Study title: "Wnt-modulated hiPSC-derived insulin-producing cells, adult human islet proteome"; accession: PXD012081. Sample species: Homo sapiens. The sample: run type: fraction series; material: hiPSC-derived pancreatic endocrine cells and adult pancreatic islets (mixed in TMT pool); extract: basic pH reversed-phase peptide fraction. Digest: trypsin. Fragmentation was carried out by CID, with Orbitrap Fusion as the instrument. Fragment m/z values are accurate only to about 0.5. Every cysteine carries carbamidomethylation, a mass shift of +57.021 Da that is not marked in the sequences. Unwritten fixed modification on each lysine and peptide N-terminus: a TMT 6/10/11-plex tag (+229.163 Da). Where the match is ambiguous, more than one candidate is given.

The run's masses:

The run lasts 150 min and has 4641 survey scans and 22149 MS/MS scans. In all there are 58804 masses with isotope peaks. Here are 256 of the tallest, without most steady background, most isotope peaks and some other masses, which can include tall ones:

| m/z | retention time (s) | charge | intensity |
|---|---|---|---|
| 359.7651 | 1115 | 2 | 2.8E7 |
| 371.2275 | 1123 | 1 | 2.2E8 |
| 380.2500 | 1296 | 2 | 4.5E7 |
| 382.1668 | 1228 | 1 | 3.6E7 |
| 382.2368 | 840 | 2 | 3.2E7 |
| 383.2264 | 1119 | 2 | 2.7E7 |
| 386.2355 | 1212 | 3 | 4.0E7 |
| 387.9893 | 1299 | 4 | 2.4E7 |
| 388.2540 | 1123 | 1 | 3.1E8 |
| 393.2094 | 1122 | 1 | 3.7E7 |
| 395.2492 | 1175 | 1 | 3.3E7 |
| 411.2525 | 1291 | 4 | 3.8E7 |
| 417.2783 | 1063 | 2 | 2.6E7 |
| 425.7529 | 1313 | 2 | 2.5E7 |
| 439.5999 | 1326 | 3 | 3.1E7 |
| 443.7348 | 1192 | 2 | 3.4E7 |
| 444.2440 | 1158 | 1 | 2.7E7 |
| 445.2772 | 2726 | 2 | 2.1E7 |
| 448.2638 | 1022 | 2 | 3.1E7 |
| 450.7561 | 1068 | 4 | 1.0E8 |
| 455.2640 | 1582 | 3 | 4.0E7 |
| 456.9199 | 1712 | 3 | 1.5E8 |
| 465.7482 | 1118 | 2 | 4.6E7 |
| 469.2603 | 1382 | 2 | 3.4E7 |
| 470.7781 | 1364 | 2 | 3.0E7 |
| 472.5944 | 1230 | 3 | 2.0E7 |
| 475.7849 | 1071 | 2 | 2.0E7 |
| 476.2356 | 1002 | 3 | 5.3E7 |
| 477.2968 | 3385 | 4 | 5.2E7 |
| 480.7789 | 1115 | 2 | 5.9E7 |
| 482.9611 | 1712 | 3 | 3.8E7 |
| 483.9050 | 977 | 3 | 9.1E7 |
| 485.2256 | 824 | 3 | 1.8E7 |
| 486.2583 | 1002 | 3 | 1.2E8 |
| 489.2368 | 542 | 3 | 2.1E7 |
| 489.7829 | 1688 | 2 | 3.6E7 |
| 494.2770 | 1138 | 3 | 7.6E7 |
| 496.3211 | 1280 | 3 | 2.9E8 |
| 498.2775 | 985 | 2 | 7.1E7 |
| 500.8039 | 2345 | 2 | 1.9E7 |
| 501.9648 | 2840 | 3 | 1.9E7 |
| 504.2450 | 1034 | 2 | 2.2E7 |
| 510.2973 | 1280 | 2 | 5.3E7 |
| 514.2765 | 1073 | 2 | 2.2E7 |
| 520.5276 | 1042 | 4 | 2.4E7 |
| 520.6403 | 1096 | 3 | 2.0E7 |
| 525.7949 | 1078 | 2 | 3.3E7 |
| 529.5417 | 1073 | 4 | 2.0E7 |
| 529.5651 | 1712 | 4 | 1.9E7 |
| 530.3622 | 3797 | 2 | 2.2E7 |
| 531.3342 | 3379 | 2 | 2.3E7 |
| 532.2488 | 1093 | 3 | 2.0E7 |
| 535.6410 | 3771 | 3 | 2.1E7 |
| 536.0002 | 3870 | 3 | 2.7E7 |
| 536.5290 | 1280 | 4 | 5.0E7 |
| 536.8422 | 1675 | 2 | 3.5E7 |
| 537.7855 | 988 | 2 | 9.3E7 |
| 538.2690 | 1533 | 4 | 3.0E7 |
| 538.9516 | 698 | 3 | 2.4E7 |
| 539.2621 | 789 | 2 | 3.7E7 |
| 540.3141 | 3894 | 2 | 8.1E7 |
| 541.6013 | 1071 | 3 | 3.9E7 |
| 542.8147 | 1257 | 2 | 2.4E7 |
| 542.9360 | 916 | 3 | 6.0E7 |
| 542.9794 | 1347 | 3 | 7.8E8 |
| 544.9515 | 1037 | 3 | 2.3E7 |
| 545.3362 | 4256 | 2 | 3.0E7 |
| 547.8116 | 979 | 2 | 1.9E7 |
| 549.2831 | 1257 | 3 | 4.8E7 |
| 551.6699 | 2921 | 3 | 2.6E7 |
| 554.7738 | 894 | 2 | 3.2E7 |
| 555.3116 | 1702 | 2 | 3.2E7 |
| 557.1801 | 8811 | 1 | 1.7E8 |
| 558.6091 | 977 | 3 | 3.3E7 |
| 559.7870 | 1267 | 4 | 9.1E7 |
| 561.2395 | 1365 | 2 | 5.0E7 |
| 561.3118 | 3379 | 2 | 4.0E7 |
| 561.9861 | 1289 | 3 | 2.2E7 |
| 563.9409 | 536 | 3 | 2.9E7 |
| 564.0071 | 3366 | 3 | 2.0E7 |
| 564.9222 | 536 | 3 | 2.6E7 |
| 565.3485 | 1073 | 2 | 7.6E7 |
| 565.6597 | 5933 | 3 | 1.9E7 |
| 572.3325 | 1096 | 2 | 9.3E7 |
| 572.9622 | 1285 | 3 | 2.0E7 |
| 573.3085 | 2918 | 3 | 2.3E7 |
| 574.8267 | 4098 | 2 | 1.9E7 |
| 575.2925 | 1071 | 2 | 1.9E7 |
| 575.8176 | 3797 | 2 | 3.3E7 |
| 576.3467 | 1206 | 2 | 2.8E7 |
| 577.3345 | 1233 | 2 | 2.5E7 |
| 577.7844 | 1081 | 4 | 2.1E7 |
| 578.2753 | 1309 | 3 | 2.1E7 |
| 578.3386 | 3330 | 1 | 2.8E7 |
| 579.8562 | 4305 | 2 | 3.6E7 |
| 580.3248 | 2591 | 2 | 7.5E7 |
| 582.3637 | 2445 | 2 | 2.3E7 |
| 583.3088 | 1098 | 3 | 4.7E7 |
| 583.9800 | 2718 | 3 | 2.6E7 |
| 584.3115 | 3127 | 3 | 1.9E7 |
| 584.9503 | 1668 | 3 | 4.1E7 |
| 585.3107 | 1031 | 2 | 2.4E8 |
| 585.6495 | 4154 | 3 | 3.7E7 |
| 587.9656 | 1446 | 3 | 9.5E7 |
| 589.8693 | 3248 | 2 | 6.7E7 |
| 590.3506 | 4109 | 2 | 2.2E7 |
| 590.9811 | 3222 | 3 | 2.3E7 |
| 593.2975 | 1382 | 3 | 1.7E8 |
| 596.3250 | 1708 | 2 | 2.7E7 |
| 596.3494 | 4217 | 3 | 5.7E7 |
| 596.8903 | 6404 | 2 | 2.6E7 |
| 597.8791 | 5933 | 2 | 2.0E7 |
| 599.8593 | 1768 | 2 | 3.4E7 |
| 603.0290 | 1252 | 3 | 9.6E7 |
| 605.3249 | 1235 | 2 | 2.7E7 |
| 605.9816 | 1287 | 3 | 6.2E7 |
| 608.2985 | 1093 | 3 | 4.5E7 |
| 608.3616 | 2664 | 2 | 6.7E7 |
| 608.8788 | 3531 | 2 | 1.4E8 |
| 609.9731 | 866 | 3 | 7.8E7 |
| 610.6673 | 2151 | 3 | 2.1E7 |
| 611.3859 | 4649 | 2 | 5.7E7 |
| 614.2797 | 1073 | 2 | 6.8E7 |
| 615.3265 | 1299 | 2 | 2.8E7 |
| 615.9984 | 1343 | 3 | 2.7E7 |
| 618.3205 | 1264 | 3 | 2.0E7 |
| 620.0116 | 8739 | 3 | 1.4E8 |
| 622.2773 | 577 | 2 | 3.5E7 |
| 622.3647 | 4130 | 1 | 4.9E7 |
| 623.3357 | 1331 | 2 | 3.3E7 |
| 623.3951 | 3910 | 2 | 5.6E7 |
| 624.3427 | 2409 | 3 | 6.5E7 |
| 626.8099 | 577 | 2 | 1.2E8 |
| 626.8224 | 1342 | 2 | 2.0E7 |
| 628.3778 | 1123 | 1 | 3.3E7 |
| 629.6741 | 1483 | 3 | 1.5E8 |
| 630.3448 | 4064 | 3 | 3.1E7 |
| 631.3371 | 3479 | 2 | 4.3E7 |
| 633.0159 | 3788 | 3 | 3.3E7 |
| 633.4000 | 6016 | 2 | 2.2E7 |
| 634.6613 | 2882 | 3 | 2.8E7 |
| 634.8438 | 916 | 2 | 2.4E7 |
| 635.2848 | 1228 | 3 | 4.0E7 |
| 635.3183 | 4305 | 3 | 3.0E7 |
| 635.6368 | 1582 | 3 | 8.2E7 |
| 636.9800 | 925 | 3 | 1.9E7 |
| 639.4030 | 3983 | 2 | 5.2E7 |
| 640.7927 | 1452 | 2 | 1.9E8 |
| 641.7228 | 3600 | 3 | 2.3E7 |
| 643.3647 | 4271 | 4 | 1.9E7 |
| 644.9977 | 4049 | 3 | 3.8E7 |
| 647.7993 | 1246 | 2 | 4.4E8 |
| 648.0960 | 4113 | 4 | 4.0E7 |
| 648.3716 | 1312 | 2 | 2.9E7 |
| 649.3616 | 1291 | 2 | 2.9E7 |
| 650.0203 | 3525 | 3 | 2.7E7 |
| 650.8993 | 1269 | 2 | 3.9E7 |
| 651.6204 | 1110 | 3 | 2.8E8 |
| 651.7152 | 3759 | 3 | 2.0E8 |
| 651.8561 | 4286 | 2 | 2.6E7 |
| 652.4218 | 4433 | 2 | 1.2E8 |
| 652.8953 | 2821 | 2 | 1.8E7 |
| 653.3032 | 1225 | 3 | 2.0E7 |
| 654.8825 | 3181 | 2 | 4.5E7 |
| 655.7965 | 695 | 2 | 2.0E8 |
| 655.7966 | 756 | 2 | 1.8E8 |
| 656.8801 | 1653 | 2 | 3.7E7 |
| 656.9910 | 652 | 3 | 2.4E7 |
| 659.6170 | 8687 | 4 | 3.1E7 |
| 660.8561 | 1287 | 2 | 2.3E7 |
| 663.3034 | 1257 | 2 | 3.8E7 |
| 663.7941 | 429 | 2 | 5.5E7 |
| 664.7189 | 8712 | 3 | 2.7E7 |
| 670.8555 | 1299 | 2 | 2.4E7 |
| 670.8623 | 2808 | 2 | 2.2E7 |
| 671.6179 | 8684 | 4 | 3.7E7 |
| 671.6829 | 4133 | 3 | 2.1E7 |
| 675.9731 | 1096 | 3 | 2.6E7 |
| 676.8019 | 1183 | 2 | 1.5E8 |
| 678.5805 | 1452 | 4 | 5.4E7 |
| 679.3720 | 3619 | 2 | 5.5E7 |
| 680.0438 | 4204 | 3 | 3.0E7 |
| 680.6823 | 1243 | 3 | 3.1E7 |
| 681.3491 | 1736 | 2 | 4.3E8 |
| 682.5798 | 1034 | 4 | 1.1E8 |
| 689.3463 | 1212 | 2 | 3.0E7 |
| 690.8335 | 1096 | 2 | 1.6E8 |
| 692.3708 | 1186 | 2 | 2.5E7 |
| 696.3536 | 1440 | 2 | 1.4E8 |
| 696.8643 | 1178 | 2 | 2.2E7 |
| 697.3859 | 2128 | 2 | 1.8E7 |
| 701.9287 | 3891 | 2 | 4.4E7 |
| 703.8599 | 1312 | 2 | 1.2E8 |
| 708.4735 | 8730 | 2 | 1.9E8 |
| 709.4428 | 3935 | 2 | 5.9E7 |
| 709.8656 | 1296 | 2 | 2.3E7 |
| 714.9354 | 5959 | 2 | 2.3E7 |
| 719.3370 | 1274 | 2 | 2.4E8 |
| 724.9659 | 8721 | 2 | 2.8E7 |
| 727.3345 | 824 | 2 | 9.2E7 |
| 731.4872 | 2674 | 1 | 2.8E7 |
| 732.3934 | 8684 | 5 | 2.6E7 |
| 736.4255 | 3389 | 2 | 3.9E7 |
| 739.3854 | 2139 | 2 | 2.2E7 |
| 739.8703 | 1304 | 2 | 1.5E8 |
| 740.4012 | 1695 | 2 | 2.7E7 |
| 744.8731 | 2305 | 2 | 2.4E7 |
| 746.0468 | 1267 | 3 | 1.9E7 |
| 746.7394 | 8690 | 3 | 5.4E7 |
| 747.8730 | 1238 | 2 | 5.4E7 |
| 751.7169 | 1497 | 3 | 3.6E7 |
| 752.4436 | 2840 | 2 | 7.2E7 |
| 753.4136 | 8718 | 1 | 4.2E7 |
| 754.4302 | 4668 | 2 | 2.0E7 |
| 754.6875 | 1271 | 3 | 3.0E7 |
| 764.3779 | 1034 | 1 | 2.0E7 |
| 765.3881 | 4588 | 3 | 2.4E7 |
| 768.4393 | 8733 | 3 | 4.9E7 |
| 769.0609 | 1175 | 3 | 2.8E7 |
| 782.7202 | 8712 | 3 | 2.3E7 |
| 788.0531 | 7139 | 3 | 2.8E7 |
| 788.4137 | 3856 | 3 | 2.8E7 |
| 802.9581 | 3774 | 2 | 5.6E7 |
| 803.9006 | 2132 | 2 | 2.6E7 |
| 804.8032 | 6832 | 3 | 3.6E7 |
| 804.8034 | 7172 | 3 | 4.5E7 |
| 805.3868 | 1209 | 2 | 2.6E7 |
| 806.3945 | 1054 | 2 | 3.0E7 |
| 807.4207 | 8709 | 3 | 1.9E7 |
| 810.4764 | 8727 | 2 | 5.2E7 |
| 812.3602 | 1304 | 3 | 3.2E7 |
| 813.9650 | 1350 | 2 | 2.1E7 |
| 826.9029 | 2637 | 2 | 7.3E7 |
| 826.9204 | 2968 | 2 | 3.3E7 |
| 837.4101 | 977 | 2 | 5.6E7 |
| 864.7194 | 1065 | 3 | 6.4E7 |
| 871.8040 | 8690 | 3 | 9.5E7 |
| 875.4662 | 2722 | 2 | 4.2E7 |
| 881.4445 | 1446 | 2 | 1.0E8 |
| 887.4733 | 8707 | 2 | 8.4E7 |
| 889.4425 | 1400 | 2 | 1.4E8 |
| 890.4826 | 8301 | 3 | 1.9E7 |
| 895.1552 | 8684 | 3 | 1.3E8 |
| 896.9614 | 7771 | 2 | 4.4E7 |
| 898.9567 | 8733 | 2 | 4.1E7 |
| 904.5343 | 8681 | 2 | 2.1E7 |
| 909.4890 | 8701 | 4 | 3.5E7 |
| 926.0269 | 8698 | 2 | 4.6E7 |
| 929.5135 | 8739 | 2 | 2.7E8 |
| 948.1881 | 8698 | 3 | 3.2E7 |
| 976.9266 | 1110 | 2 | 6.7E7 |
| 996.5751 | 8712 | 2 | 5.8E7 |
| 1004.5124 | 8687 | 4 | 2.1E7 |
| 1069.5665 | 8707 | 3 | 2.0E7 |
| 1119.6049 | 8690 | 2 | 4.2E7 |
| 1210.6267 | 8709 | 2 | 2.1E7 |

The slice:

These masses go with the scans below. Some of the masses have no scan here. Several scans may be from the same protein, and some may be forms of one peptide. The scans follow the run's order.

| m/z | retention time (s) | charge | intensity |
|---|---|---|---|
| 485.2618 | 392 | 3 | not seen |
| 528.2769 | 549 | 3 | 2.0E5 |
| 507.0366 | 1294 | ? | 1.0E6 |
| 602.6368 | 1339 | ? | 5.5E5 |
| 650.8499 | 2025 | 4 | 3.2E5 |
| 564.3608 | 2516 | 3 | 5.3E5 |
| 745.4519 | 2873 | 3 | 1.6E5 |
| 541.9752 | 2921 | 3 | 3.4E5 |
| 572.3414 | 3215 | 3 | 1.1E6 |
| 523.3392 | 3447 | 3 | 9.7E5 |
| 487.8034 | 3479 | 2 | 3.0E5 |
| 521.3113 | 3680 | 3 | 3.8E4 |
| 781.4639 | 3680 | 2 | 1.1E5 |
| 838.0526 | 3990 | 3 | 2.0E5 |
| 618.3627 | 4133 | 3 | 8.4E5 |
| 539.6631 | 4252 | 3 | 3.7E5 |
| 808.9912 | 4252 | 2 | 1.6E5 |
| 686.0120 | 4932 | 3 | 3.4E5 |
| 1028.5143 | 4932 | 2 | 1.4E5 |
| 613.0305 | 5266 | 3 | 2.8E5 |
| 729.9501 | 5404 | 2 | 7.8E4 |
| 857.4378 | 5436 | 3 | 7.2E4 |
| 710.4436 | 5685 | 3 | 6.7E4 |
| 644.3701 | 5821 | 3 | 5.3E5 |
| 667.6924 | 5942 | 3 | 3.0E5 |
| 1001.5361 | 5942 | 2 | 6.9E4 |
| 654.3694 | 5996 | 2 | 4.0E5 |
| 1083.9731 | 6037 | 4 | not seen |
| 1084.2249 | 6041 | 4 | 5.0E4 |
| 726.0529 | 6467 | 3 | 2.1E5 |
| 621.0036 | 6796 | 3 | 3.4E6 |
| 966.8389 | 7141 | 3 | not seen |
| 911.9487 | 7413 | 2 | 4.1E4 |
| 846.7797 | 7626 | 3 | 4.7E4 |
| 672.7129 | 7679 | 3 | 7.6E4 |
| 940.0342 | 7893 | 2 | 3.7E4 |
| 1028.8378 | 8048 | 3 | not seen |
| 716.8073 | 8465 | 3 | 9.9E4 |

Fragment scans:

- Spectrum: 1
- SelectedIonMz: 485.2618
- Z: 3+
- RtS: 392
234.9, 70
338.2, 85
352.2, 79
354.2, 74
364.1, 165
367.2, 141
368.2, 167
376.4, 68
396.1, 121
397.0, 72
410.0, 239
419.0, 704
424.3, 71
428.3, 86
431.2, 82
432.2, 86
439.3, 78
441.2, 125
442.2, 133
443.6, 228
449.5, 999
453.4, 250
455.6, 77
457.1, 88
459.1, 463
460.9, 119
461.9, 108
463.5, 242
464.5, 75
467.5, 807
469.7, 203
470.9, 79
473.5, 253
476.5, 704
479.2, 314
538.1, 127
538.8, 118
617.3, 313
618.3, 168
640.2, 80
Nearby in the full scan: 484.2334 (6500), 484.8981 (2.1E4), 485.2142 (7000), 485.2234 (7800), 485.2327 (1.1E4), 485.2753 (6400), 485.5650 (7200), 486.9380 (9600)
Assignments: nothing assigned
Proposed peptide: no confident match

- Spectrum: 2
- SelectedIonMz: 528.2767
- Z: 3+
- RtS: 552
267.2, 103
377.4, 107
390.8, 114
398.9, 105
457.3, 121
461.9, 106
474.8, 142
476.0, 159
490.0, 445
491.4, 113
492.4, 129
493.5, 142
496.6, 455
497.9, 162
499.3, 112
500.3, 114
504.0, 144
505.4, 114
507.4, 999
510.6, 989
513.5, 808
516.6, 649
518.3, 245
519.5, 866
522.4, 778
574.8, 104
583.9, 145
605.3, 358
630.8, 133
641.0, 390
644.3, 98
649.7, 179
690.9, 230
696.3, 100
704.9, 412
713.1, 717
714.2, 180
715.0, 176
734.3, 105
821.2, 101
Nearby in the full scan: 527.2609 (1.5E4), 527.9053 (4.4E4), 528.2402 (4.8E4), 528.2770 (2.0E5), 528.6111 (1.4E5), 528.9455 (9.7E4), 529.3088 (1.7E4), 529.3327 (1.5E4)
Assignments:
518.3 → y4+
605.3 → y5+
734.3 → y6+
821.2 → y7+
461.9 → y8++
377.4 → b1+
267.2 → b2++
490.0 → b6++
583.9 → b8++
641.0 → b9++
704.9 → b10++
500.3 → y4-H2O+
644.3 → b3-NH3+
574.8 → b8-H2O++
505.4 → a2+
522.4 → p-H2O+++
Proposed peptide: FRQTSESTNQR
Estimated probability: 99%
Next best: -
From: Transmembrane emp24 domain-containing protein 9 (TMED9, Q9BVK6)

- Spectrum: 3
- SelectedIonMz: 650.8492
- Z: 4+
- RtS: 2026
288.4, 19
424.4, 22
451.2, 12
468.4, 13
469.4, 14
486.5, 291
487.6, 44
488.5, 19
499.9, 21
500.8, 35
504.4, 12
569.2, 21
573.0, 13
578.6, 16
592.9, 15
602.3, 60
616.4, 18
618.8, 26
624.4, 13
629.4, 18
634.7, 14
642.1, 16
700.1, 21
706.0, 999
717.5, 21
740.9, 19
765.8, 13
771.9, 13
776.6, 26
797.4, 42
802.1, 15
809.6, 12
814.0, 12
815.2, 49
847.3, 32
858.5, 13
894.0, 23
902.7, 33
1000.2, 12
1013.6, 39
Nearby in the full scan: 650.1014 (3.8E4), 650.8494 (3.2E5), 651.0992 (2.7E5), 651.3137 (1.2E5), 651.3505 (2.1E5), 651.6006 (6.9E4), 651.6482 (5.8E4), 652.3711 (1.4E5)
Assignments:
486.5 → y4+
499.9 → b7++
902.7 → b15++
706.0 → b18+++
487.6 → y4+ 13C
Proposed peptide: EEGRAPEQRPAPNAAPVDPTLR
Estimated probability: 90%
Next best: -
From: Parafibromin (CDC73, Q6P1J9)

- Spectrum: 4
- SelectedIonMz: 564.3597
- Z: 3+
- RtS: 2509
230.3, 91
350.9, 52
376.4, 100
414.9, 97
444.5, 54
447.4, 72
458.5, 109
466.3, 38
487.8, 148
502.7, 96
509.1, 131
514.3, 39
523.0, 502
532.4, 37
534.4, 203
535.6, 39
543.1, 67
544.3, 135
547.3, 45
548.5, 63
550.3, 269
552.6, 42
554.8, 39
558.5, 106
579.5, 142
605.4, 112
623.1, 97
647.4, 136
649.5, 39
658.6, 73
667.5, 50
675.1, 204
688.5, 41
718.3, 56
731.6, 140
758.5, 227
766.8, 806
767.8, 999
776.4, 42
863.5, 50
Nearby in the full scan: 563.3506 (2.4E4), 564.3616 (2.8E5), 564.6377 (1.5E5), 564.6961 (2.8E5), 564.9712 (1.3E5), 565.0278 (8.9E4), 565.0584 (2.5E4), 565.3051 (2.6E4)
Assignments:
376.4 → y1+
447.4 → y2+
534.4 → y3+
647.4 → y4+
776.4 → y5+
863.5 → y6+
675.1 → y8++
350.9 → b2++
414.9 → b3++
458.5 → b4++
523.0 → b5++
579.5 → b6++
623.1 → b7++
658.6 → b8++
758.5 → y5-H2O+
649.5 → b8-H2O++
558.5 → p-H2O+++
Proposed peptide: IKQSELSAK
Estimated probability: 99%
Next best: -
From: Apolipoprotein C-I (APOC1, P02654)

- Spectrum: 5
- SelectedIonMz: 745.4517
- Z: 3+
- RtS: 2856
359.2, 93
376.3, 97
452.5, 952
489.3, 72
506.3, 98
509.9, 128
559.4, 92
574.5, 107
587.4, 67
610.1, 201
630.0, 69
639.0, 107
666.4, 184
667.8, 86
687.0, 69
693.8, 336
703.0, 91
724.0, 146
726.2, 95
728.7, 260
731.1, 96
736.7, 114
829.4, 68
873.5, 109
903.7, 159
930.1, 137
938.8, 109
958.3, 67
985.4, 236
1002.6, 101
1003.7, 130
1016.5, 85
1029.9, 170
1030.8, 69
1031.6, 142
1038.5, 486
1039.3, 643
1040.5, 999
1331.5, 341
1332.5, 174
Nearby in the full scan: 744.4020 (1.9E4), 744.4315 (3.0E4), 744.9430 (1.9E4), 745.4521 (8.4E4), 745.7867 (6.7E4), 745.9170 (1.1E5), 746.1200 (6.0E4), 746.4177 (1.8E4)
Assignments:
376.3 → y1+
489.3 → y2+
903.7 → y4+
452.5 → y4++
509.9 → y5++
574.5 → y6++
639.0 → y7++
587.4 → b1+
829.4 → b3+
1331.5 → b7+
666.4 → b7++
873.5 → b9++
930.1 → b10++
359.2 → y1-NH3+
630.0 → y7-H2O++
559.4 → a1+
1332.5 → b7+ 13C
Proposed peptide: KLEEEEDGKLK
Estimated probability: 99%
Next best: -
From: DNA topoisomerase 1 (TOP1, P11387)

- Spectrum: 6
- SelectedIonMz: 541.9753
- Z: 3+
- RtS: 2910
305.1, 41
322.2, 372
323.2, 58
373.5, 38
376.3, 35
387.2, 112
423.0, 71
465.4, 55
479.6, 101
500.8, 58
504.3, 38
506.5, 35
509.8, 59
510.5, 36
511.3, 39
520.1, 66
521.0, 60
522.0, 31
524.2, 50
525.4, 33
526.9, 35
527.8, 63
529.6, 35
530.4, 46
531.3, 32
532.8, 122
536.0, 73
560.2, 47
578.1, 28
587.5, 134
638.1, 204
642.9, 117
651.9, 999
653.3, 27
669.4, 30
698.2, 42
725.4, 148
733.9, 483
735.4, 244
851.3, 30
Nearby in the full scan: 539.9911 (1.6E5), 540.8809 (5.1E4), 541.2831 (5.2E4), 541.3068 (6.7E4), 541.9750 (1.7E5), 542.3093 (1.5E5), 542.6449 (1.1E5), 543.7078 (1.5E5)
Assignments:
322.2 → y2+
851.3 → y7+
669.4 → y9++
387.2 → b3++
479.6 → b5++
587.5 → b7++
651.9 → b8++
725.4 → b9++
305.1 → y2-NH3+
642.9 → b8-H2O++
Proposed peptide: GKEALESEFR
Estimated probability: 99%
Next best: -
From: Exocyst complex component 7 (EXOC7, Q9UPT5)

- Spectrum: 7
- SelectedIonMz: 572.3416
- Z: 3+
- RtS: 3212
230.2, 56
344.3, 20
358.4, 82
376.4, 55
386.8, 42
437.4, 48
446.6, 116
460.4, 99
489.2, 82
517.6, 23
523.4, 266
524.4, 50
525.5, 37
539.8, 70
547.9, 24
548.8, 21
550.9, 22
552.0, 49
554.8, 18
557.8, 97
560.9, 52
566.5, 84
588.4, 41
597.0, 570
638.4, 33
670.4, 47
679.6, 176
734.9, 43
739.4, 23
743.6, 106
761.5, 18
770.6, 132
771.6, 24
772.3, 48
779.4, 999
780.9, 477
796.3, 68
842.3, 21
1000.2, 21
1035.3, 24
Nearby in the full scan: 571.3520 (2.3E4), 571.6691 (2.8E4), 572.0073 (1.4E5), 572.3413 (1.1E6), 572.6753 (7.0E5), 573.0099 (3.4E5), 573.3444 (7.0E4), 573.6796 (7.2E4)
Assignments:
376.4 → y1+
523.4 → y2+
638.4 → y3+
739.4 → y4+
796.3 → y5+
679.6 → y8++
386.8 → b3++
460.4 → b4++
489.2 → b5++
597.0 → b7++
779.4 → y5-NH3+
566.5 → p-H2O+++
524.4 → y2+ 13C
Proposed peptide: QKGFGTDFK
Estimated probability: 99%
Next best: -
From: Beta-hexosaminidase subunit beta (HEXB, P07686)

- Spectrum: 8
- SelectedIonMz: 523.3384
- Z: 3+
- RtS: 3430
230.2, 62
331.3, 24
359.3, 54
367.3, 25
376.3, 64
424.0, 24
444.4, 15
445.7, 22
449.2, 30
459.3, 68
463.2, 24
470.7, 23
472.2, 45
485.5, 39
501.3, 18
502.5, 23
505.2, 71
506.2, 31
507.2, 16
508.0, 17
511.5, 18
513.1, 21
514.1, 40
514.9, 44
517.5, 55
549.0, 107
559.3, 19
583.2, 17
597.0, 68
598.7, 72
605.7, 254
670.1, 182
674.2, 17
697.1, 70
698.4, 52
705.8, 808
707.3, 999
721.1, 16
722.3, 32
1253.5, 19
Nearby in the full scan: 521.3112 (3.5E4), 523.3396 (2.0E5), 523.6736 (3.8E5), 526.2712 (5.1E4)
Assignments:
376.3 → y1+
367.3 → y2++
424.0 → y3++
505.2 → y4++
549.0 → y5++
605.7 → y6++
472.2 → b2+
559.3 → b3+
722.3 → b4+
331.3 → a1+
517.5 → p-H2O+++
Proposed peptide: EISYLKK
Estimated probability: 99%
Next best: -
From: Poly [ADP-ribose] polymerase 1 (PARP1, P09874)

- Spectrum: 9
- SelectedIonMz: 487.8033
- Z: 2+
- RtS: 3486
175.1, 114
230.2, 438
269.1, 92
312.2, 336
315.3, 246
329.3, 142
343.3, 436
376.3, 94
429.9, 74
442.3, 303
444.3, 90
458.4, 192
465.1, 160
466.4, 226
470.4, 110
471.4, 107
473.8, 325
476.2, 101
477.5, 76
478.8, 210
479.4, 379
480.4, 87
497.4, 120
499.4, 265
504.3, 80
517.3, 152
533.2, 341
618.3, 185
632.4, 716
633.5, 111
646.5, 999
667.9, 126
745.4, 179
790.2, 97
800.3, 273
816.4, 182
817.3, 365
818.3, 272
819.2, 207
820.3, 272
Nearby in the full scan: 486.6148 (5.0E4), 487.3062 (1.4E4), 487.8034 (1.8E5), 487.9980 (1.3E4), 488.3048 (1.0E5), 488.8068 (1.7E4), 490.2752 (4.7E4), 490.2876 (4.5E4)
Assignments:
175.1 → y1+
329.3 → y3+
476.2 → y4+
533.2 → y5+
632.4 → y6+
343.3 → b1+
442.3 → b2+
499.4 → b3+
646.5 → b4+
800.3 → b6+
315.3 → a1+
478.8 → p-H2O++
633.5 → y6+ 13C
Proposed peptide: LVGFPGR
Estimated probability: 80%
Next best: IVGFPGR, 15%
Leucine and isoleucine cannot be told apart here.
From: Pyruvate dehydrogenase protein X component, mitochondrial (PDHX, O00330) (or a close relative)

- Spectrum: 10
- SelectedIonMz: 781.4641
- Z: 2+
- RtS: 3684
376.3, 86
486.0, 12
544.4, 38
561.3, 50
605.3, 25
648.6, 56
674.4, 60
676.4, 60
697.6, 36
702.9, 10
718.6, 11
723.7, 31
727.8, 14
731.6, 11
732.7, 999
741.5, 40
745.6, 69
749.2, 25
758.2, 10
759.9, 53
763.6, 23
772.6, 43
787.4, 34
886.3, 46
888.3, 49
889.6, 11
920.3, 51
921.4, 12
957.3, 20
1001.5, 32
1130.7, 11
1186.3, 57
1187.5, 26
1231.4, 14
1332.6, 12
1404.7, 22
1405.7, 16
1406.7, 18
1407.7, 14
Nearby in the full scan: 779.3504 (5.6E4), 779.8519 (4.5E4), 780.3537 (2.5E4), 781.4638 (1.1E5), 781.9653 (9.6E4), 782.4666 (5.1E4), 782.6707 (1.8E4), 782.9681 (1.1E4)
Assignments:
376.3 → y1+
605.3 → y3+
676.4 → y4+
888.3 → y6+
1001.5 → y7+
561.3 → b3+
674.4 → b4+
787.4 → b5+
886.3 → b6+
772.6 → p-H2O++
Proposed peptide: TTEILVANDK
Estimated probability: 99%
Next best: -
From: PAS domain-containing serine/threonine-protein kinase (PASK, Q96RG2)

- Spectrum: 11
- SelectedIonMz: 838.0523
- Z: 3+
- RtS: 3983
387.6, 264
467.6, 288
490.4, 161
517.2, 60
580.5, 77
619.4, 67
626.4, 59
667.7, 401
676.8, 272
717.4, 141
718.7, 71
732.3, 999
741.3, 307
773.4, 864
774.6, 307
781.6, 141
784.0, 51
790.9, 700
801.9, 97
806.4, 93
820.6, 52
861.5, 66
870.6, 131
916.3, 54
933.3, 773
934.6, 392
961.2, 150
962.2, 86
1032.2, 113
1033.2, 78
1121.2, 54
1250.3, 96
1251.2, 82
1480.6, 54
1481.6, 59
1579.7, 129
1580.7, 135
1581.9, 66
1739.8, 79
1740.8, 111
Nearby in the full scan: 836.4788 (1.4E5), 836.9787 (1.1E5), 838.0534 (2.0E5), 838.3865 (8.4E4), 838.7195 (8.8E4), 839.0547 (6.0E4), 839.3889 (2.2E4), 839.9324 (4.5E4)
Assignments:
490.4 → y2+
619.4 → y3+
773.4 → y5+
387.6 → y5++
933.3 → y6+
467.6 → y6++
1032.2 → y7+
517.2 → y7++
717.4 → b4+
961.2 → b6+
1250.3 → b8+
1480.6 → b10+
741.3 → b10++
1579.7 → b11+
1739.8 → b12+
870.6 → b12++
667.7 → b9-H2O++
781.6 → b11-H2O++
861.5 → b12-H2O++
962.2 → b6+ 13C
1033.2 → y7+ 13C
1251.2 → b8+ 13C
1481.6 → b10+ 13C
1580.7 → b11+ 13C
Proposed peptide: CLDVDECETEVCPGENK
Estimated probability: 99%
Next best: -
From: Protein disulfide isomerase CRELD1 (CRELD1, Q96HD1)

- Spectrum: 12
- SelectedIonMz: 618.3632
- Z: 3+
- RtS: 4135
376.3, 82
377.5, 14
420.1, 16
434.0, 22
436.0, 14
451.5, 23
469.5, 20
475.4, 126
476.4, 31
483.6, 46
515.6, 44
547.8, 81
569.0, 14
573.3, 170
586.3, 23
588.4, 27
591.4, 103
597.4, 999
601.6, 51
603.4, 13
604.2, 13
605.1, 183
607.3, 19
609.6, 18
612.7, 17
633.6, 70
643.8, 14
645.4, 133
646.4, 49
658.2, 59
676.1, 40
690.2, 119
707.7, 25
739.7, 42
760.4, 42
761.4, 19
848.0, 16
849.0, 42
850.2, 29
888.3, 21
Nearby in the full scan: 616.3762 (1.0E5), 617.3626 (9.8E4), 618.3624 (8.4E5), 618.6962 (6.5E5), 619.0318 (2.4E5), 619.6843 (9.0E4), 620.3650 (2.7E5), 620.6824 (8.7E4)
Assignments:
376.3 → y1+
475.4 → y2+
588.4 → y3+
645.4 → y4+
760.4 → y5+
547.8 → b7++
605.1 → b8++
690.2 → b10++
377.5 → y1+ 13C
476.4 → y2+ 13C
646.4 → y4+ 13C
761.4 → y5+ 13C
Proposed peptide: RFSM[Oxidation]VVQDGIVK
Estimated probability: 99%
Next best: -
From: Peroxiredoxin-5, mitochondrial (PRDX5, P30044)

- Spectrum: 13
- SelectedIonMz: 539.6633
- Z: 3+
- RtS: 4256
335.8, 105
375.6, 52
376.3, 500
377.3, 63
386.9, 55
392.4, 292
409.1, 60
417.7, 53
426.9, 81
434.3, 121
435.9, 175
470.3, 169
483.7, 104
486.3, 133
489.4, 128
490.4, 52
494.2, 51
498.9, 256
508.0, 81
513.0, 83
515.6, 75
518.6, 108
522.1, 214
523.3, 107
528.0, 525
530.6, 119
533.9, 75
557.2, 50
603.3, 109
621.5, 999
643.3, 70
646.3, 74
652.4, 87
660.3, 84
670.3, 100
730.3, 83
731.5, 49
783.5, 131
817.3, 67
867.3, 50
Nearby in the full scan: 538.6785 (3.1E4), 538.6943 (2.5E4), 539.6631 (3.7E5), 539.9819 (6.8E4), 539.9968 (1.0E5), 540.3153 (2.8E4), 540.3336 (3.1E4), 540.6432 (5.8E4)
Assignments:
376.3 → y1+
489.4 → y2+
603.3 → y3+
660.3 → y4+
417.7 → y6++
557.2 → b3+
670.3 → b4+
783.5 → b5+
392.4 → b5++
435.9 → b6++
508.0 → b8++
621.5 → b10++
652.4 → b4-H2O+
426.9 → b6-H2O++
470.3 → b7-H2O++
498.9 → b8-H2O++
533.9 → p-H2O+++
377.3 → y1+ 13C
490.4 → y2+ 13C
Proposed peptide: AQQLLSSGNLK
Estimated probability: 99%
Next best: -
From: Lysine-specific demethylase 5B (KDM5B, Q9UGL1)

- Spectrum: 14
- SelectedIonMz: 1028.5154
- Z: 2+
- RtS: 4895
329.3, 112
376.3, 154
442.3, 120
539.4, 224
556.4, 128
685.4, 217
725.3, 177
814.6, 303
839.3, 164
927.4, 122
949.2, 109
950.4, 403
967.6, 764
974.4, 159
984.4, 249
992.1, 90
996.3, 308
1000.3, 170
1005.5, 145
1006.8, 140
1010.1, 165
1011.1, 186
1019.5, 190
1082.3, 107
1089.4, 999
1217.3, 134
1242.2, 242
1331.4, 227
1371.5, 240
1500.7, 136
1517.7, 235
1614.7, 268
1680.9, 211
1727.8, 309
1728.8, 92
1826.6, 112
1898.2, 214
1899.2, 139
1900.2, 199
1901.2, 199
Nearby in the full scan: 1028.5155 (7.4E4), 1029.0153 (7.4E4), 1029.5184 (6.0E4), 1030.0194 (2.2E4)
Assignments:
376.3 → y1+
725.3 → y3+
839.3 → y4+
967.6 → y5+
1082.3 → y6+
1242.2 → y7+
1371.5 → y8+
1500.7 → y9+
1614.7 → y10+
1727.8 → y11+
329.3 → b1+
442.3 → b2+
556.4 → b3+
685.4 → b4+
814.6 → b5+
974.4 → b6+
1089.4 → b7+
1217.3 → b8+
1331.4 → b9+
1517.7 → b10+
1680.9 → b11+
950.4 → y5-NH3+
539.4 → y2+ or b3-NH3+
1019.5 → p-H2O++
1728.8 → y11+ 13C
Proposed peptide: VLNEECDQNWYK
Estimated probability: 99%
Next best: -
From: Growth factor receptor-bound protein 2 (GRB2, P62993)

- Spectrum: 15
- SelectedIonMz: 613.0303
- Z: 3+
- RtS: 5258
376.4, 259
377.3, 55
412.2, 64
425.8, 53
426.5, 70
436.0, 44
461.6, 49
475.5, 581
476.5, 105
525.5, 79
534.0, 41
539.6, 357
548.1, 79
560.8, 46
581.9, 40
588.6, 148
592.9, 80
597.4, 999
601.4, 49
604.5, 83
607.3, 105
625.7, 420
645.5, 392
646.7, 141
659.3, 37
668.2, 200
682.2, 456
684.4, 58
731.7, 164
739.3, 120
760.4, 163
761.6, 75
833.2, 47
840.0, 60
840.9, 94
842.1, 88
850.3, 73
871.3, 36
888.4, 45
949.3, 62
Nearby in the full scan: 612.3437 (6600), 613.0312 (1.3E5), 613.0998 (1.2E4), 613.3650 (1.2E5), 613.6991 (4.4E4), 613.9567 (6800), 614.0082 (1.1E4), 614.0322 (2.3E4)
Compared with scan 12, the neutral mass is about 16.00 Da lighter. Shared peaks include that scan's y1+, y3+, y4+ and y5+. Moved by the same mass, divided by the ion's charge: that scan's b7++ to 539.6, b10++ to 682.2.
Assignments:
376.4 → y1+
588.6 → y3+
645.5 → y4+
760.4 → y5+
425.8 → b5++
539.6 → b7++
625.7 → b9++
682.2 → b10++
731.7 → b11++
475.5 → y2+ or b6++
607.3 → p-H2O+++
377.3 → y1+ 13C
646.7 → y4+ 13C
Proposed peptide: RFSMVVQDGIVK
Estimated probability: 99%
Next best: -
From: Peroxiredoxin-5, mitochondrial (PRDX5, P30044)

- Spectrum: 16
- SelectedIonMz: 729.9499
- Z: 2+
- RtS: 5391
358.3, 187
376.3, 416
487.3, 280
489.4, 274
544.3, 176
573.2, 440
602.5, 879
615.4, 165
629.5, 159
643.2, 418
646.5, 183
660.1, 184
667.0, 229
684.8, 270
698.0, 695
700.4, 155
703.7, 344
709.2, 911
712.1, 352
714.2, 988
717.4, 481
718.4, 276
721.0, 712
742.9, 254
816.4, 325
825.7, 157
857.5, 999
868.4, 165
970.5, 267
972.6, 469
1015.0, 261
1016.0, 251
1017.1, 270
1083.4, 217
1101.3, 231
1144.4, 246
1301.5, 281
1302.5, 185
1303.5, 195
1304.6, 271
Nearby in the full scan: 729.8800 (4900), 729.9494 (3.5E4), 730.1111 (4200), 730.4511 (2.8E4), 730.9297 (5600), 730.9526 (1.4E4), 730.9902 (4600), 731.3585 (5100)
Assignments:
376.3 → y1+
489.4 → y2+
602.5 → y3+
717.4 → y4+
816.4 → y5+
972.6 → y7+
358.3 → b1+
487.3 → b2+
544.3 → b3+
643.2 → b4+
857.5 → b6+
970.5 → b7+
700.4 → y4-NH3+
615.4 → a4+
721.0 → p-H2O++
718.4 → y4+ 13C
Proposed peptide: QEGVVDILK
Estimated probability: 99%
Next best: -
From: Tyrosine-protein phosphatase non-receptor type 5 (PTPN5, P54829)

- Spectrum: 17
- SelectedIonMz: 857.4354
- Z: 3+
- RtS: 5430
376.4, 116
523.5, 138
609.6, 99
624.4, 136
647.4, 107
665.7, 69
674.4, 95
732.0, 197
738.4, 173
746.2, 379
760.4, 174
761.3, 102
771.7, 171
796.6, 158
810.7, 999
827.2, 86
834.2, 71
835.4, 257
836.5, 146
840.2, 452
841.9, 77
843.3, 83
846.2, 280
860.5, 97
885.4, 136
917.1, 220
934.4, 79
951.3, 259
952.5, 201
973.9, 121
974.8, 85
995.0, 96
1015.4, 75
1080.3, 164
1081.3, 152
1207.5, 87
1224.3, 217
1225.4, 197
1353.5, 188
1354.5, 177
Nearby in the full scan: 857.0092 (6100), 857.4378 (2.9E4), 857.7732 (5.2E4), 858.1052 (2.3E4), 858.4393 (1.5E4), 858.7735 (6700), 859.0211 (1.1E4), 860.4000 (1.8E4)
Assignments:
376.4 → y1+
523.5 → y2+
624.4 → y3+
738.4 → y4+
951.3 → y6+
609.6 → y8++
647.4 → b4+
760.4 → b5+
1353.5 → b10+
746.2 → b11++
810.7 → b12++
917.1 → b14++
973.9 → b15++
834.2 → y5-H2O+
835.4 → y5-NH3+
934.4 → y6-NH3+
665.7 → y9-NH3++
1015.4 → b16-H2O++
761.3 → b5+ 13C
836.5 → y5-NH3+ 13C
1354.5 → b10+ 13C
Proposed peptide: ASQMIVSYDEHEVNNTFK
Estimated probability: 99%
Next best: -
From: Rap1 GTPase-activating protein 2 (RAP1GAP2, Q684P5)

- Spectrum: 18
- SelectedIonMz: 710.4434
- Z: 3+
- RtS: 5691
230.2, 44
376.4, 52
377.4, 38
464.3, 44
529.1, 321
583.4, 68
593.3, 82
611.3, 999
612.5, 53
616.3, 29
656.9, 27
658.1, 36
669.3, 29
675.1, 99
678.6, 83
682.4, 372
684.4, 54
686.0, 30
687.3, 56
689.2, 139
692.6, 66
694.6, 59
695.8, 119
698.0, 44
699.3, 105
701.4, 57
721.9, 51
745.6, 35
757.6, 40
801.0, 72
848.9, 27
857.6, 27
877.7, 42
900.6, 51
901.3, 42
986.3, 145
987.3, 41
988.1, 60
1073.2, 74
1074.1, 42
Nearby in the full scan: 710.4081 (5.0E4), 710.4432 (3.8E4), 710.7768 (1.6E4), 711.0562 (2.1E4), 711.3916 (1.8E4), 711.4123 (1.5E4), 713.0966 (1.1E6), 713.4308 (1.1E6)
Assignments:
699.3 → y4+
721.9 → y9++
757.6 → y10++
801.0 → y11++
857.6 → y12++
529.1 → b3+
616.3 → b4+
687.3 → b5+
682.4 → y4-NH3+
669.3 → b5-H2O+
Proposed peptide: VSISAPSSDKPLIK
Estimated probability: 99%
Next best: -
From: Lysosomal cobalamin transporter ABCD4 (ABCD4, O14678)

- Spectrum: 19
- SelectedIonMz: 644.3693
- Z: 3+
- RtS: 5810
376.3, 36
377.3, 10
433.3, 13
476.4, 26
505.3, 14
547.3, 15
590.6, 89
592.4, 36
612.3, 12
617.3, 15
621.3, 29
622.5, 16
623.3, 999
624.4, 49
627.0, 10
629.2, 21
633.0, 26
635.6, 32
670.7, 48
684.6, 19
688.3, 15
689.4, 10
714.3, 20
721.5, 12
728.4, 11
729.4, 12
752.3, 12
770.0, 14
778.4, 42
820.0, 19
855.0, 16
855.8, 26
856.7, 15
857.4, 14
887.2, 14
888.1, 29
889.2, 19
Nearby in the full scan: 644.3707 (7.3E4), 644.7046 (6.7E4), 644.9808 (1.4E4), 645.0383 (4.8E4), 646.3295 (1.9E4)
Assignments:
376.3 → y1+
476.4 → y4++
590.6 → y6++
Proposed peptide: M[Oxidation]IFDVESMKK
Estimated probability: 85%
Next best: -
From: Poly [ADP-ribose] polymerase 1 (PARP1, P09874)

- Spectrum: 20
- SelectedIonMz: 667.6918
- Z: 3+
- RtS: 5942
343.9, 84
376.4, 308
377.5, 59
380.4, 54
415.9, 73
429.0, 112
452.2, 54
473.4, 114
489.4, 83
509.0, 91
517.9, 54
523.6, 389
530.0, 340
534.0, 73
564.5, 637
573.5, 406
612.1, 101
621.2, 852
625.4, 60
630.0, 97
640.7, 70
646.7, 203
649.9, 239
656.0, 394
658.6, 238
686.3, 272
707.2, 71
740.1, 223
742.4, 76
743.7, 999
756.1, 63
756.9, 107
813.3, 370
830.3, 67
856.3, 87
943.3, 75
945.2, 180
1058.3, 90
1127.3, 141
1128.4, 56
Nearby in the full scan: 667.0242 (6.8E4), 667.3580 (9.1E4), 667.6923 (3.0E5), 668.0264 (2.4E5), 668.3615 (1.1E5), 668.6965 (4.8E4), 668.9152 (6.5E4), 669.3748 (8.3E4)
Assignments:
376.4 → y1+
523.6 → y2+
686.3 → y3+
343.9 → y3++
743.7 → y4+
856.3 → y5+
429.0 → y5++
943.3 → y6+
830.3 → b6+
945.2 → b7+
473.4 → b7++
530.0 → b8++
573.5 → b9++
630.0 → b10++
658.6 → b11++
740.1 → b12++
813.3 → b13++
564.5 → b9-H2O++
377.5 → y1+ 13C
Proposed peptide: TVEEAADLSLGYM[Oxidation]K
Estimated probability: 99%
Next best: -
From: Isoaspartyl peptidase/L-asparaginase (ASRGL1, Q7L266)

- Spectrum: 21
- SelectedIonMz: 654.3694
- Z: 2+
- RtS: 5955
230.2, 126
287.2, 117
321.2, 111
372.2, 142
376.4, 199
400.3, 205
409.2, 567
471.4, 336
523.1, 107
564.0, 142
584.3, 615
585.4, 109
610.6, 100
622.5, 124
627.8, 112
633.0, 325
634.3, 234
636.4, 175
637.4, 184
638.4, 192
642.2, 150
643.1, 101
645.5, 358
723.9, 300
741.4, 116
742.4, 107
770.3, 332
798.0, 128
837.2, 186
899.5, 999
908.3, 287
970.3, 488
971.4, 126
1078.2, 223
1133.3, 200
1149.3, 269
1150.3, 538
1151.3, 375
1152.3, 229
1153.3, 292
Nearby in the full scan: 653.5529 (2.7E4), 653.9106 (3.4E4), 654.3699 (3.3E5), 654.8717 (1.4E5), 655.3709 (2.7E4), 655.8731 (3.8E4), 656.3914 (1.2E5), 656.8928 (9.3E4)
Assignments:
409.2 → y3+
723.9 → y5+
837.2 → y6+
908.3 → y7+
287.2 → b1+
400.3 → b2+
471.4 → b3+
584.3 → b4+
770.3 → b5+
899.5 → b6+
970.3 → b7+
1133.3 → b8+
372.2 → a2+
645.5 → p-H2O++
585.4 → b4+ 13C
971.4 → b7+ 13C
Proposed peptide: GLALWEAYR
Estimated probability: 99%
Next best: -
From: Spliceosome associated factor 3, U4/U6 recycling protein (SART3, Q15020)

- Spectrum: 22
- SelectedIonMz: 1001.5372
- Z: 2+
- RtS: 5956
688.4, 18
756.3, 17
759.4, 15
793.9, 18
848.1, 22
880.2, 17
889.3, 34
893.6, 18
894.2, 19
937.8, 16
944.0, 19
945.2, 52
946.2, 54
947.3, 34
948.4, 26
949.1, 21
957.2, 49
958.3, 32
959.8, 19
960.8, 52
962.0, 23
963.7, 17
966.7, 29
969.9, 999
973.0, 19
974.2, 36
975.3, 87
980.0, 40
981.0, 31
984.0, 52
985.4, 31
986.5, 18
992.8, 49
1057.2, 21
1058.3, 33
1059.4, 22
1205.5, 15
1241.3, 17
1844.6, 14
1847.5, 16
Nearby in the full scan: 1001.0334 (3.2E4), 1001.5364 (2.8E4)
Assignments:
945.2 → b7+
1058.3 → b8+
1059.4 → b8+ 13C
Proposed peptide: TVEEAADLSLGYM[Oxidation]K via the M+1 peak
Estimated probability: 40%
Next best: -
From: Isoaspartyl peptidase/L-asparaginase (ASRGL1, Q7L266), if the peptide is right

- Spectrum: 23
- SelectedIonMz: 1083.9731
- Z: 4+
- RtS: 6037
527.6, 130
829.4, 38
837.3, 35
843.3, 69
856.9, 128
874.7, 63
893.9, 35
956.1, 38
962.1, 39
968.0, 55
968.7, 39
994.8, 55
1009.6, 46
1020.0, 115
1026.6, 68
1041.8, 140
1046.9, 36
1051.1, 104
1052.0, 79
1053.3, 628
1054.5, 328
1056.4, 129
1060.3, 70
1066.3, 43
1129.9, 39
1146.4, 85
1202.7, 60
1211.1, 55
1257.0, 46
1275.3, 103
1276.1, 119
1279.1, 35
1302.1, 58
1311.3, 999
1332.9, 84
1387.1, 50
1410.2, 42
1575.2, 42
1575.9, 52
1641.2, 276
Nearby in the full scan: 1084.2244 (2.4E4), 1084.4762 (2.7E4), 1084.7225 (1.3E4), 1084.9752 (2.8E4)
Assignments:
843.3 → y6+
1053.3 → y8+
527.6 → y8++
856.9 → y14++
837.3 → b12++
1146.4 → b18++
1211.1 → b19++
1275.3 → b20++
1311.3 → b21++
1410.2 → b23++
1056.4 → b26+++
1332.9 → b33+++
1302.1 → b21-H2O++
1575.2 → b26-H2O++
1054.5 → y8+ 13C
Proposed peptide: HTEDREEGM[Oxidation]DVEEGEMGDEEAPTTCSIPIDYNLYR
Estimated probability: 60%
Next best: HTEDREEGMDVEEGEM[Oxidation]GDEEAPTTCSIPIDYNLYR, 40%
These differ only in where the modification sits.
From: THO complex subunit 1 (THOC1, Q96FV9)

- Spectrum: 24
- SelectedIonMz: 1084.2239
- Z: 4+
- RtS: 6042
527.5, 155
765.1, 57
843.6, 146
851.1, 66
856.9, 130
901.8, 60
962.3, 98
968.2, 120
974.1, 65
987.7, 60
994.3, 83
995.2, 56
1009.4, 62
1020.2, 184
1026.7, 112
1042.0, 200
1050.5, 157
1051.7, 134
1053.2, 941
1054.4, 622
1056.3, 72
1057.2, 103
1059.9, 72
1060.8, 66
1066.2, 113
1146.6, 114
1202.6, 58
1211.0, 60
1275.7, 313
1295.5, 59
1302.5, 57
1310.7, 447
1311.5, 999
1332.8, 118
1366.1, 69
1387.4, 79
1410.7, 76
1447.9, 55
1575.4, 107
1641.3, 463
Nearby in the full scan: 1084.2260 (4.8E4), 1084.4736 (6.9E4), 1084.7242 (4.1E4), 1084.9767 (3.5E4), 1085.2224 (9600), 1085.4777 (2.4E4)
Assignments:
843.6 → y6+
1053.2 → y8+
527.5 → y8++
856.9 → y14++
1146.6 → b18++
1211.0 → b19++
1275.7 → b20++
1310.7 → b21++
1332.8 → b33+++
1575.4 → b26-H2O++ or y27++
1054.4 → y8+ 13C
Proposed peptide: HTEDREEGMDVEEGEM[Oxidation]GDEEAPTTCSIPIDYNLYR via the M+1 peak
Estimated probability: 75%
Next best: HTEDR[Deamidated]EEGMDVEEGEM[Oxidation]GDEEAPTTCSIPIDYNLYR, 5%; HTEDR[Deamidated]EEGM[Oxidation]DVEEGEMGDEEAPTTCSIPIDYNLYR, 5%
From: THO complex subunit 1 (THOC1, Q96FV9)

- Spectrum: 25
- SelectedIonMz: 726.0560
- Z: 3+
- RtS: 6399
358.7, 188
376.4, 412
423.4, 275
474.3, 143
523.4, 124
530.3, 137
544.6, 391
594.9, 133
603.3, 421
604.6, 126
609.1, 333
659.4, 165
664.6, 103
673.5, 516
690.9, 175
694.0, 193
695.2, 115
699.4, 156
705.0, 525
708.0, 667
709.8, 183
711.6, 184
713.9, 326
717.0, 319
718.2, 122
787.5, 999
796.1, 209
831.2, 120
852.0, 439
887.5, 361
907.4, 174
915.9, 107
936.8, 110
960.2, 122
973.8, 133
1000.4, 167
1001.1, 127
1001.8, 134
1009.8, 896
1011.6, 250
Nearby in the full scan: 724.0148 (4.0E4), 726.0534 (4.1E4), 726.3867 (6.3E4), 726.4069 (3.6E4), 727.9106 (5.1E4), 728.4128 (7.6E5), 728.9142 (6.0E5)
Assignments:
474.3 → y4+
603.3 → y5+
718.2 → y6+
831.2 → y7+
358.7 → b2++
423.4 → b3++
609.1 → b6++
673.5 → b7++
787.5 → b9++
852.0 → b10++
887.5 → b11++
1001.8 → b13++
699.4 → b2-NH3+
664.6 → b7-H2O++
Proposed peptide: KEELEEELDEAVER
Estimated probability: 90%
Next best: -
From: Neuroendocrine convertase 2 (PCSK2, P16519)

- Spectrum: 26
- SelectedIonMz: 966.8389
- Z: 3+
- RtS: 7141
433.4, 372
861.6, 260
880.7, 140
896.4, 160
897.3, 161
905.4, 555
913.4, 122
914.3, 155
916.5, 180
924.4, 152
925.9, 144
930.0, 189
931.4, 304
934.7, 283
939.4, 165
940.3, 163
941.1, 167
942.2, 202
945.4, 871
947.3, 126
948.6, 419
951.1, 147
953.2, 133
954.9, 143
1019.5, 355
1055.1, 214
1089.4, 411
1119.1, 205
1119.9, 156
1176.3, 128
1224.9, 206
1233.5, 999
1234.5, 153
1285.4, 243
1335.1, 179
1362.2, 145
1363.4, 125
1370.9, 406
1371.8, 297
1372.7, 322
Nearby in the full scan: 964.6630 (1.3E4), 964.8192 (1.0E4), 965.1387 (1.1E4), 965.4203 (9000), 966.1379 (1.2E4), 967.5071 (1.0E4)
Assignments:
433.4 → y2+
861.6 → y6+
905.4 → y11++
1089.4 → b7+
1019.5 → b12++
1055.1 → b13++
1176.3 → b15++
1233.5 → b16++
1224.9 → b16-H2O++
Proposed peptide: VLNEECDQNWYKAELN[Deamidated]GK
Estimated probability: 70%
Next best: -
From: Growth factor receptor-bound protein 2 (GRB2, P62993), if the peptide is right

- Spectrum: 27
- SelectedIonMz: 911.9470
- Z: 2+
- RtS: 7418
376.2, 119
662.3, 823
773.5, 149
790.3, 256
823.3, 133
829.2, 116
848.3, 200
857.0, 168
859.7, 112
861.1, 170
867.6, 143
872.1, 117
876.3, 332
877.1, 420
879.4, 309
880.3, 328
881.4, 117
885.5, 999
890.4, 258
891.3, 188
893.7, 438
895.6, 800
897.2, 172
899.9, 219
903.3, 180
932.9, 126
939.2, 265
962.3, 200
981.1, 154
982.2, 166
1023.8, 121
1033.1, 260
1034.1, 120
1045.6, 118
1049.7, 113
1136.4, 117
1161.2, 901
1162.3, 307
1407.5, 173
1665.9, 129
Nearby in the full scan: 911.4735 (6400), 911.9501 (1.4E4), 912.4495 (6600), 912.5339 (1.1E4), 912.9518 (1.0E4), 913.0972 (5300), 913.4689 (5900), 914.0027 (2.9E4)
Assignments:
790.3 → y6+
861.1 → y7+
1161.2 → y9+
1407.5 → y11+
662.3 → b3+
848.3 → b4+
962.3 → b5+
1162.3 → y9+ 13C
Proposed peptide: WMDWNAPQVQYR
Estimated probability: 90%
Next best: -
From: Neural cell adhesion molecule L1 (L1CAM, P32004)

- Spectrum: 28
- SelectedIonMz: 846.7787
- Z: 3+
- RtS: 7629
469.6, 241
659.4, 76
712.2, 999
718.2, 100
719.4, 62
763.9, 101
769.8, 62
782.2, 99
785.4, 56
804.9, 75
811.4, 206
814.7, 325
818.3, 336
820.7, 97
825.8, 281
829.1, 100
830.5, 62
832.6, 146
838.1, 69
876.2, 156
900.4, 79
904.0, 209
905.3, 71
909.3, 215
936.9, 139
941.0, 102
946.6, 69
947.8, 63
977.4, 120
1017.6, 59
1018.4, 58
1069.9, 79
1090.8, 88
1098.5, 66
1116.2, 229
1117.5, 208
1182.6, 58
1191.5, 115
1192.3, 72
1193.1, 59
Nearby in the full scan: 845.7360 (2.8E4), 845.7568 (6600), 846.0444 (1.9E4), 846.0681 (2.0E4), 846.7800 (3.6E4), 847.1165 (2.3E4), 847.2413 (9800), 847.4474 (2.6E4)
Assignments:
712.2 → y10++
818.3 → y12++
1090.8 → y18++
718.2 → b6+
904.0 → b7+
1116.2 → b9+
1182.6 → b18++
876.2 → a7+
Proposed peptide: ETGSGGWPN[Deamidated]GLTVDYLEKR
Estimated probability: 55%
Next best: -
From: Prolow-density lipoprotein receptor-related protein 1 (LRP1, Q07954), if the peptide is right

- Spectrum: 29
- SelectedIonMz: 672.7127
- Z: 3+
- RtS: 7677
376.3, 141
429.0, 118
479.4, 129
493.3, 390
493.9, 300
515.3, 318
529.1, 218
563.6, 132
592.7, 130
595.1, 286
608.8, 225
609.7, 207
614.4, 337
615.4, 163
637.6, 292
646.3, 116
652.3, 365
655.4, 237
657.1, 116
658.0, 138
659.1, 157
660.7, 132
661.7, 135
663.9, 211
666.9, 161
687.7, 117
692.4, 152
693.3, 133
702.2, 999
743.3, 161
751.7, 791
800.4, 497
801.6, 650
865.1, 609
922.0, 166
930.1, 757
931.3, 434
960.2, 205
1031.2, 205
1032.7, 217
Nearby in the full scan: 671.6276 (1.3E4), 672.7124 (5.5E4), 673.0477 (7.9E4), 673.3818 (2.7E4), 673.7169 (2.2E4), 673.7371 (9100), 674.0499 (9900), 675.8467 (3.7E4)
Assignments:
515.3 → y4+
614.4 → y5+
743.3 → y6+
800.4 → y7+
960.2 → y8+
429.0 → b5++
493.3 → b6++
529.1 → b7++
608.8 → b8++
637.6 → b9++
702.2 → b10++
751.7 → b11++
865.1 → b13++
692.4 → b4-NH3+
666.9 → p-H2O+++
615.4 → y5+ 13C
Proposed peptide: LRPLFEACGEVVQIR
Estimated probability: 99%
Next best: -
From: Spliceosome associated factor 3, U4/U6 recycling protein (SART3, Q15020)

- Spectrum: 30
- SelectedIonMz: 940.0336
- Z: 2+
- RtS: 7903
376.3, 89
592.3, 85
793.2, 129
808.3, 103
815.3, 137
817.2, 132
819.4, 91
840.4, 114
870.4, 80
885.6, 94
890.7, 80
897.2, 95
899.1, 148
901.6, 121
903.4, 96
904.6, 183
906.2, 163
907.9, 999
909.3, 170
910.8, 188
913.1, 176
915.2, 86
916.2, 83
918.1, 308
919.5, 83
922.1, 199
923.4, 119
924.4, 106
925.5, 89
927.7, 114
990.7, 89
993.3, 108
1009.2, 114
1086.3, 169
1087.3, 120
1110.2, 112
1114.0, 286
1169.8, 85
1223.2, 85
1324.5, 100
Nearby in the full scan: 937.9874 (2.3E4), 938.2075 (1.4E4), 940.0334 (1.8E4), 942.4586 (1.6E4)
Assignments:
793.2 → y5+
1009.2 → y7+
1110.2 → y8+
1223.2 → y9+
1324.5 → y10+
870.4 → b6+
1086.3 → b8+
1087.3 → b8+ 13C
Proposed peptide: LVLTLTTDACEGK
Estimated probability: 90%
Next best: -
From: Neuroendocrine convertase 2 (PCSK2, P16519)

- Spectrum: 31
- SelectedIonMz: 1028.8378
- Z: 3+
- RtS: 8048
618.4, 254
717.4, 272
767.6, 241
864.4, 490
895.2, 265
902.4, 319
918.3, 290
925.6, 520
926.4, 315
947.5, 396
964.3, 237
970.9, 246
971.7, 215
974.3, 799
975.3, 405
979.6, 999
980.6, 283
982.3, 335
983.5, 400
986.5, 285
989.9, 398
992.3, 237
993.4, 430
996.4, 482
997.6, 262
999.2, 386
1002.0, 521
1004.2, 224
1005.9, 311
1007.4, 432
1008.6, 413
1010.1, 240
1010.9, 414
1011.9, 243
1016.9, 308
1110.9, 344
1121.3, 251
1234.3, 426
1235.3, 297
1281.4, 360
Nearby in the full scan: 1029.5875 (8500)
Assignments:
618.4 → y3+
717.4 → y4+
864.4 → y5+
993.4 → y6+
1121.3 → y7+
1281.4 → y8+
925.6 → y13++
983.5 → y14++
918.3 → b6+
902.4 → b14++
982.3 → b15++
1110.9 → b17++
767.6 → y10++ or b12-H2O++
1234.3 → b19++ or b9+
Proposed peptide: FVESILSNN[Deamidated]TTDDHCQEFVNQK
Estimated probability: 75%
Next best: -
From: E3 ubiquitin-protein ligase HUWE1 (HUWE1, Q7Z6Z7), if the peptide is right

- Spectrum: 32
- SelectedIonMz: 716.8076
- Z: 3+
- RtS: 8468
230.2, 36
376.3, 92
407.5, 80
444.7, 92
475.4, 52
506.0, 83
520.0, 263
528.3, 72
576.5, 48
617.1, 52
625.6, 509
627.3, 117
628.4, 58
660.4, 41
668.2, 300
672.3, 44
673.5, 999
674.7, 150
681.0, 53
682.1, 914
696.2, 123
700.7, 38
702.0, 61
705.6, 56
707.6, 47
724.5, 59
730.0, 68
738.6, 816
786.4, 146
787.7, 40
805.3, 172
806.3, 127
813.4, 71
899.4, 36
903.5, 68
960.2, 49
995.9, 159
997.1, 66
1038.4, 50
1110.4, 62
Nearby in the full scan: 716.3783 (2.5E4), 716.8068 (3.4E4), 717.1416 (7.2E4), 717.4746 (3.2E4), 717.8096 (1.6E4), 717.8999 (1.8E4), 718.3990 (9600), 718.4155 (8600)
Assignments:
376.3 → y1+
475.4 → y2+
576.5 → y3+
673.5 → y4+
786.4 → y5+
899.4 → y6+
668.2 → y10++
903.5 → y12++
813.4 → b3+
407.5 → b3++
520.0 → b5++
625.6 → b7++
682.1 → b8++
738.6 → b9++
Proposed peptide: LLKPQPNIIPTVK
Estimated probability: 99%
Next best: -
From: Translocation protein SEC63 homolog (SEC63, Q9UGP8)

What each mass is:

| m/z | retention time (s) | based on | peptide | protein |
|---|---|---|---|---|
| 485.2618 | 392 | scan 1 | unlabelled | - |
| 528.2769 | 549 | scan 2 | FRQTSESTNQR | TMED9 |
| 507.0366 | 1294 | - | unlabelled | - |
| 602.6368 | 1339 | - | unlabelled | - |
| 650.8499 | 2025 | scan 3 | EEGRAPEQRPAPNAAPVDPTLR | CDC73 |
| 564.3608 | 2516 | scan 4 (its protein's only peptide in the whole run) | IKQSELSAK | APOC1 (rests on one peptide) |
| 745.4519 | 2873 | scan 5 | KLEEEEDGKLK | TOP1 |
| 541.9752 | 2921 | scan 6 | GKEALESEFR | EXOC7 |
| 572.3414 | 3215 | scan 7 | QKGFGTDFK | HEXB |
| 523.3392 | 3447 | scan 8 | EISYLKK | PARP1 |
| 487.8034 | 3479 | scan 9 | LVGFPGR (I or L uncertain) | PDHX (or a close relative) |
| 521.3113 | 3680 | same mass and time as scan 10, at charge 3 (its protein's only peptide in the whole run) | TTEILVANDK | PASK (rests on one peptide) |
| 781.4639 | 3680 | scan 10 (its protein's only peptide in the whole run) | TTEILVANDK | PASK (rests on one peptide) |
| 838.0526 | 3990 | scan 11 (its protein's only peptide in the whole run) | CLDVDECETEVCPGENK | CRELD1 (rests on one peptide) |
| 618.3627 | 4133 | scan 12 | RFSM[Oxidation]VVQDGIVK | PRDX5 |
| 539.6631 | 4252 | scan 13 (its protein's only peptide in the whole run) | AQQLLSSGNLK | KDM5B (rests on one peptide) |
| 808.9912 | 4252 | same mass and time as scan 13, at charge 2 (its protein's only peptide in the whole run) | AQQLLSSGNLK | KDM5B (rests on one peptide) |
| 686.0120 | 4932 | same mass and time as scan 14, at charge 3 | VLNEECDQNWYK | GRB2 |
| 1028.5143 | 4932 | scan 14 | VLNEECDQNWYK | GRB2 |
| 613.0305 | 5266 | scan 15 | RFSMVVQDGIVK | PRDX5 |
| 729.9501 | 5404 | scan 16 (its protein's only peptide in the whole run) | QEGVVDILK | PTPN5 (rests on one peptide) |
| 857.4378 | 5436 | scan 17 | ASQMIVSYDEHEVNNTFK | RAP1GAP2 |
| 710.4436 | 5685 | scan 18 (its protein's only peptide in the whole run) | VSISAPSSDKPLIK | ABCD4 (rests on one peptide) |
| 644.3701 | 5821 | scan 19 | M[Oxidation]IFDVESMKK | PARP1 |
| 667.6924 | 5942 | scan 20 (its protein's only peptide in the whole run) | TVEEAADLSLGYM[Oxidation]K | ASRGL1 (rests on one peptide) |
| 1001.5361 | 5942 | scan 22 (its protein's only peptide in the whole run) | TVEEAADLSLGYM[Oxidation]K via the M+1 peak (only a guess) | ASRGL1, if the peptide is right (rests on one peptide) |
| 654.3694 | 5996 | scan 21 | GLALWEAYR | SART3 |
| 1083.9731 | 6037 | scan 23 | HTEDREEGM[Oxidation]DVEEGEMGDEEAPTTCSIPIDYNLYR (site uncertain) | THOC1 |
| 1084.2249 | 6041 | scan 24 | HTEDREEGMDVEEGEM[Oxidation]GDEEAPTTCSIPIDYNLYR via the M+1 peak (modification uncertain) | THOC1 |
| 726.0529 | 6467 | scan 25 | KEELEEELDEAVER | PCSK2 |
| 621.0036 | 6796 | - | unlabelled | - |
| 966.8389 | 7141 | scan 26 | VLNEECDQNWYKAELN[Deamidated]GK (uncertain) | GRB2, if the peptide is right |
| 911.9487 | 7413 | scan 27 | WMDWNAPQVQYR | L1CAM |
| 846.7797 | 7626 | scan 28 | ETGSGGWPN[Deamidated]GLTVDYLEKR (uncertain) | LRP1, if the peptide is right |
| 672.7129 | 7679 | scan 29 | LRPLFEACGEVVQIR | SART3 |
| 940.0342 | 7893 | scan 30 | LVLTLTTDACEGK | PCSK2 |
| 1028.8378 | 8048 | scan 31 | FVESILSNN[Deamidated]TTDDHCQEFVNQK (uncertain) | HUWE1, if the peptide is right |
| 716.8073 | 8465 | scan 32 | LLKPQPNIIPTVK | SEC63 |

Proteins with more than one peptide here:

- Scans 8 and 19: 2 peptides of Poly [ADP-ribose] polymerase 1 (PARP1, P09874). These scans cover residues 341-347 and 675-684 of its 1014 residues.
- Scans 21 and 29: 2 peptides of Spliceosome associated factor 3, U4/U6 recycling protein (SART3, Q15020). These scans cover residues 224-232 and 722-736 of its 963 residues.
- Scans 25 and 30: 2 peptides of Neuroendocrine convertase 2 (PCSK2, P16519). These scans cover residues 485-497 and 616-629 of its 638 residues.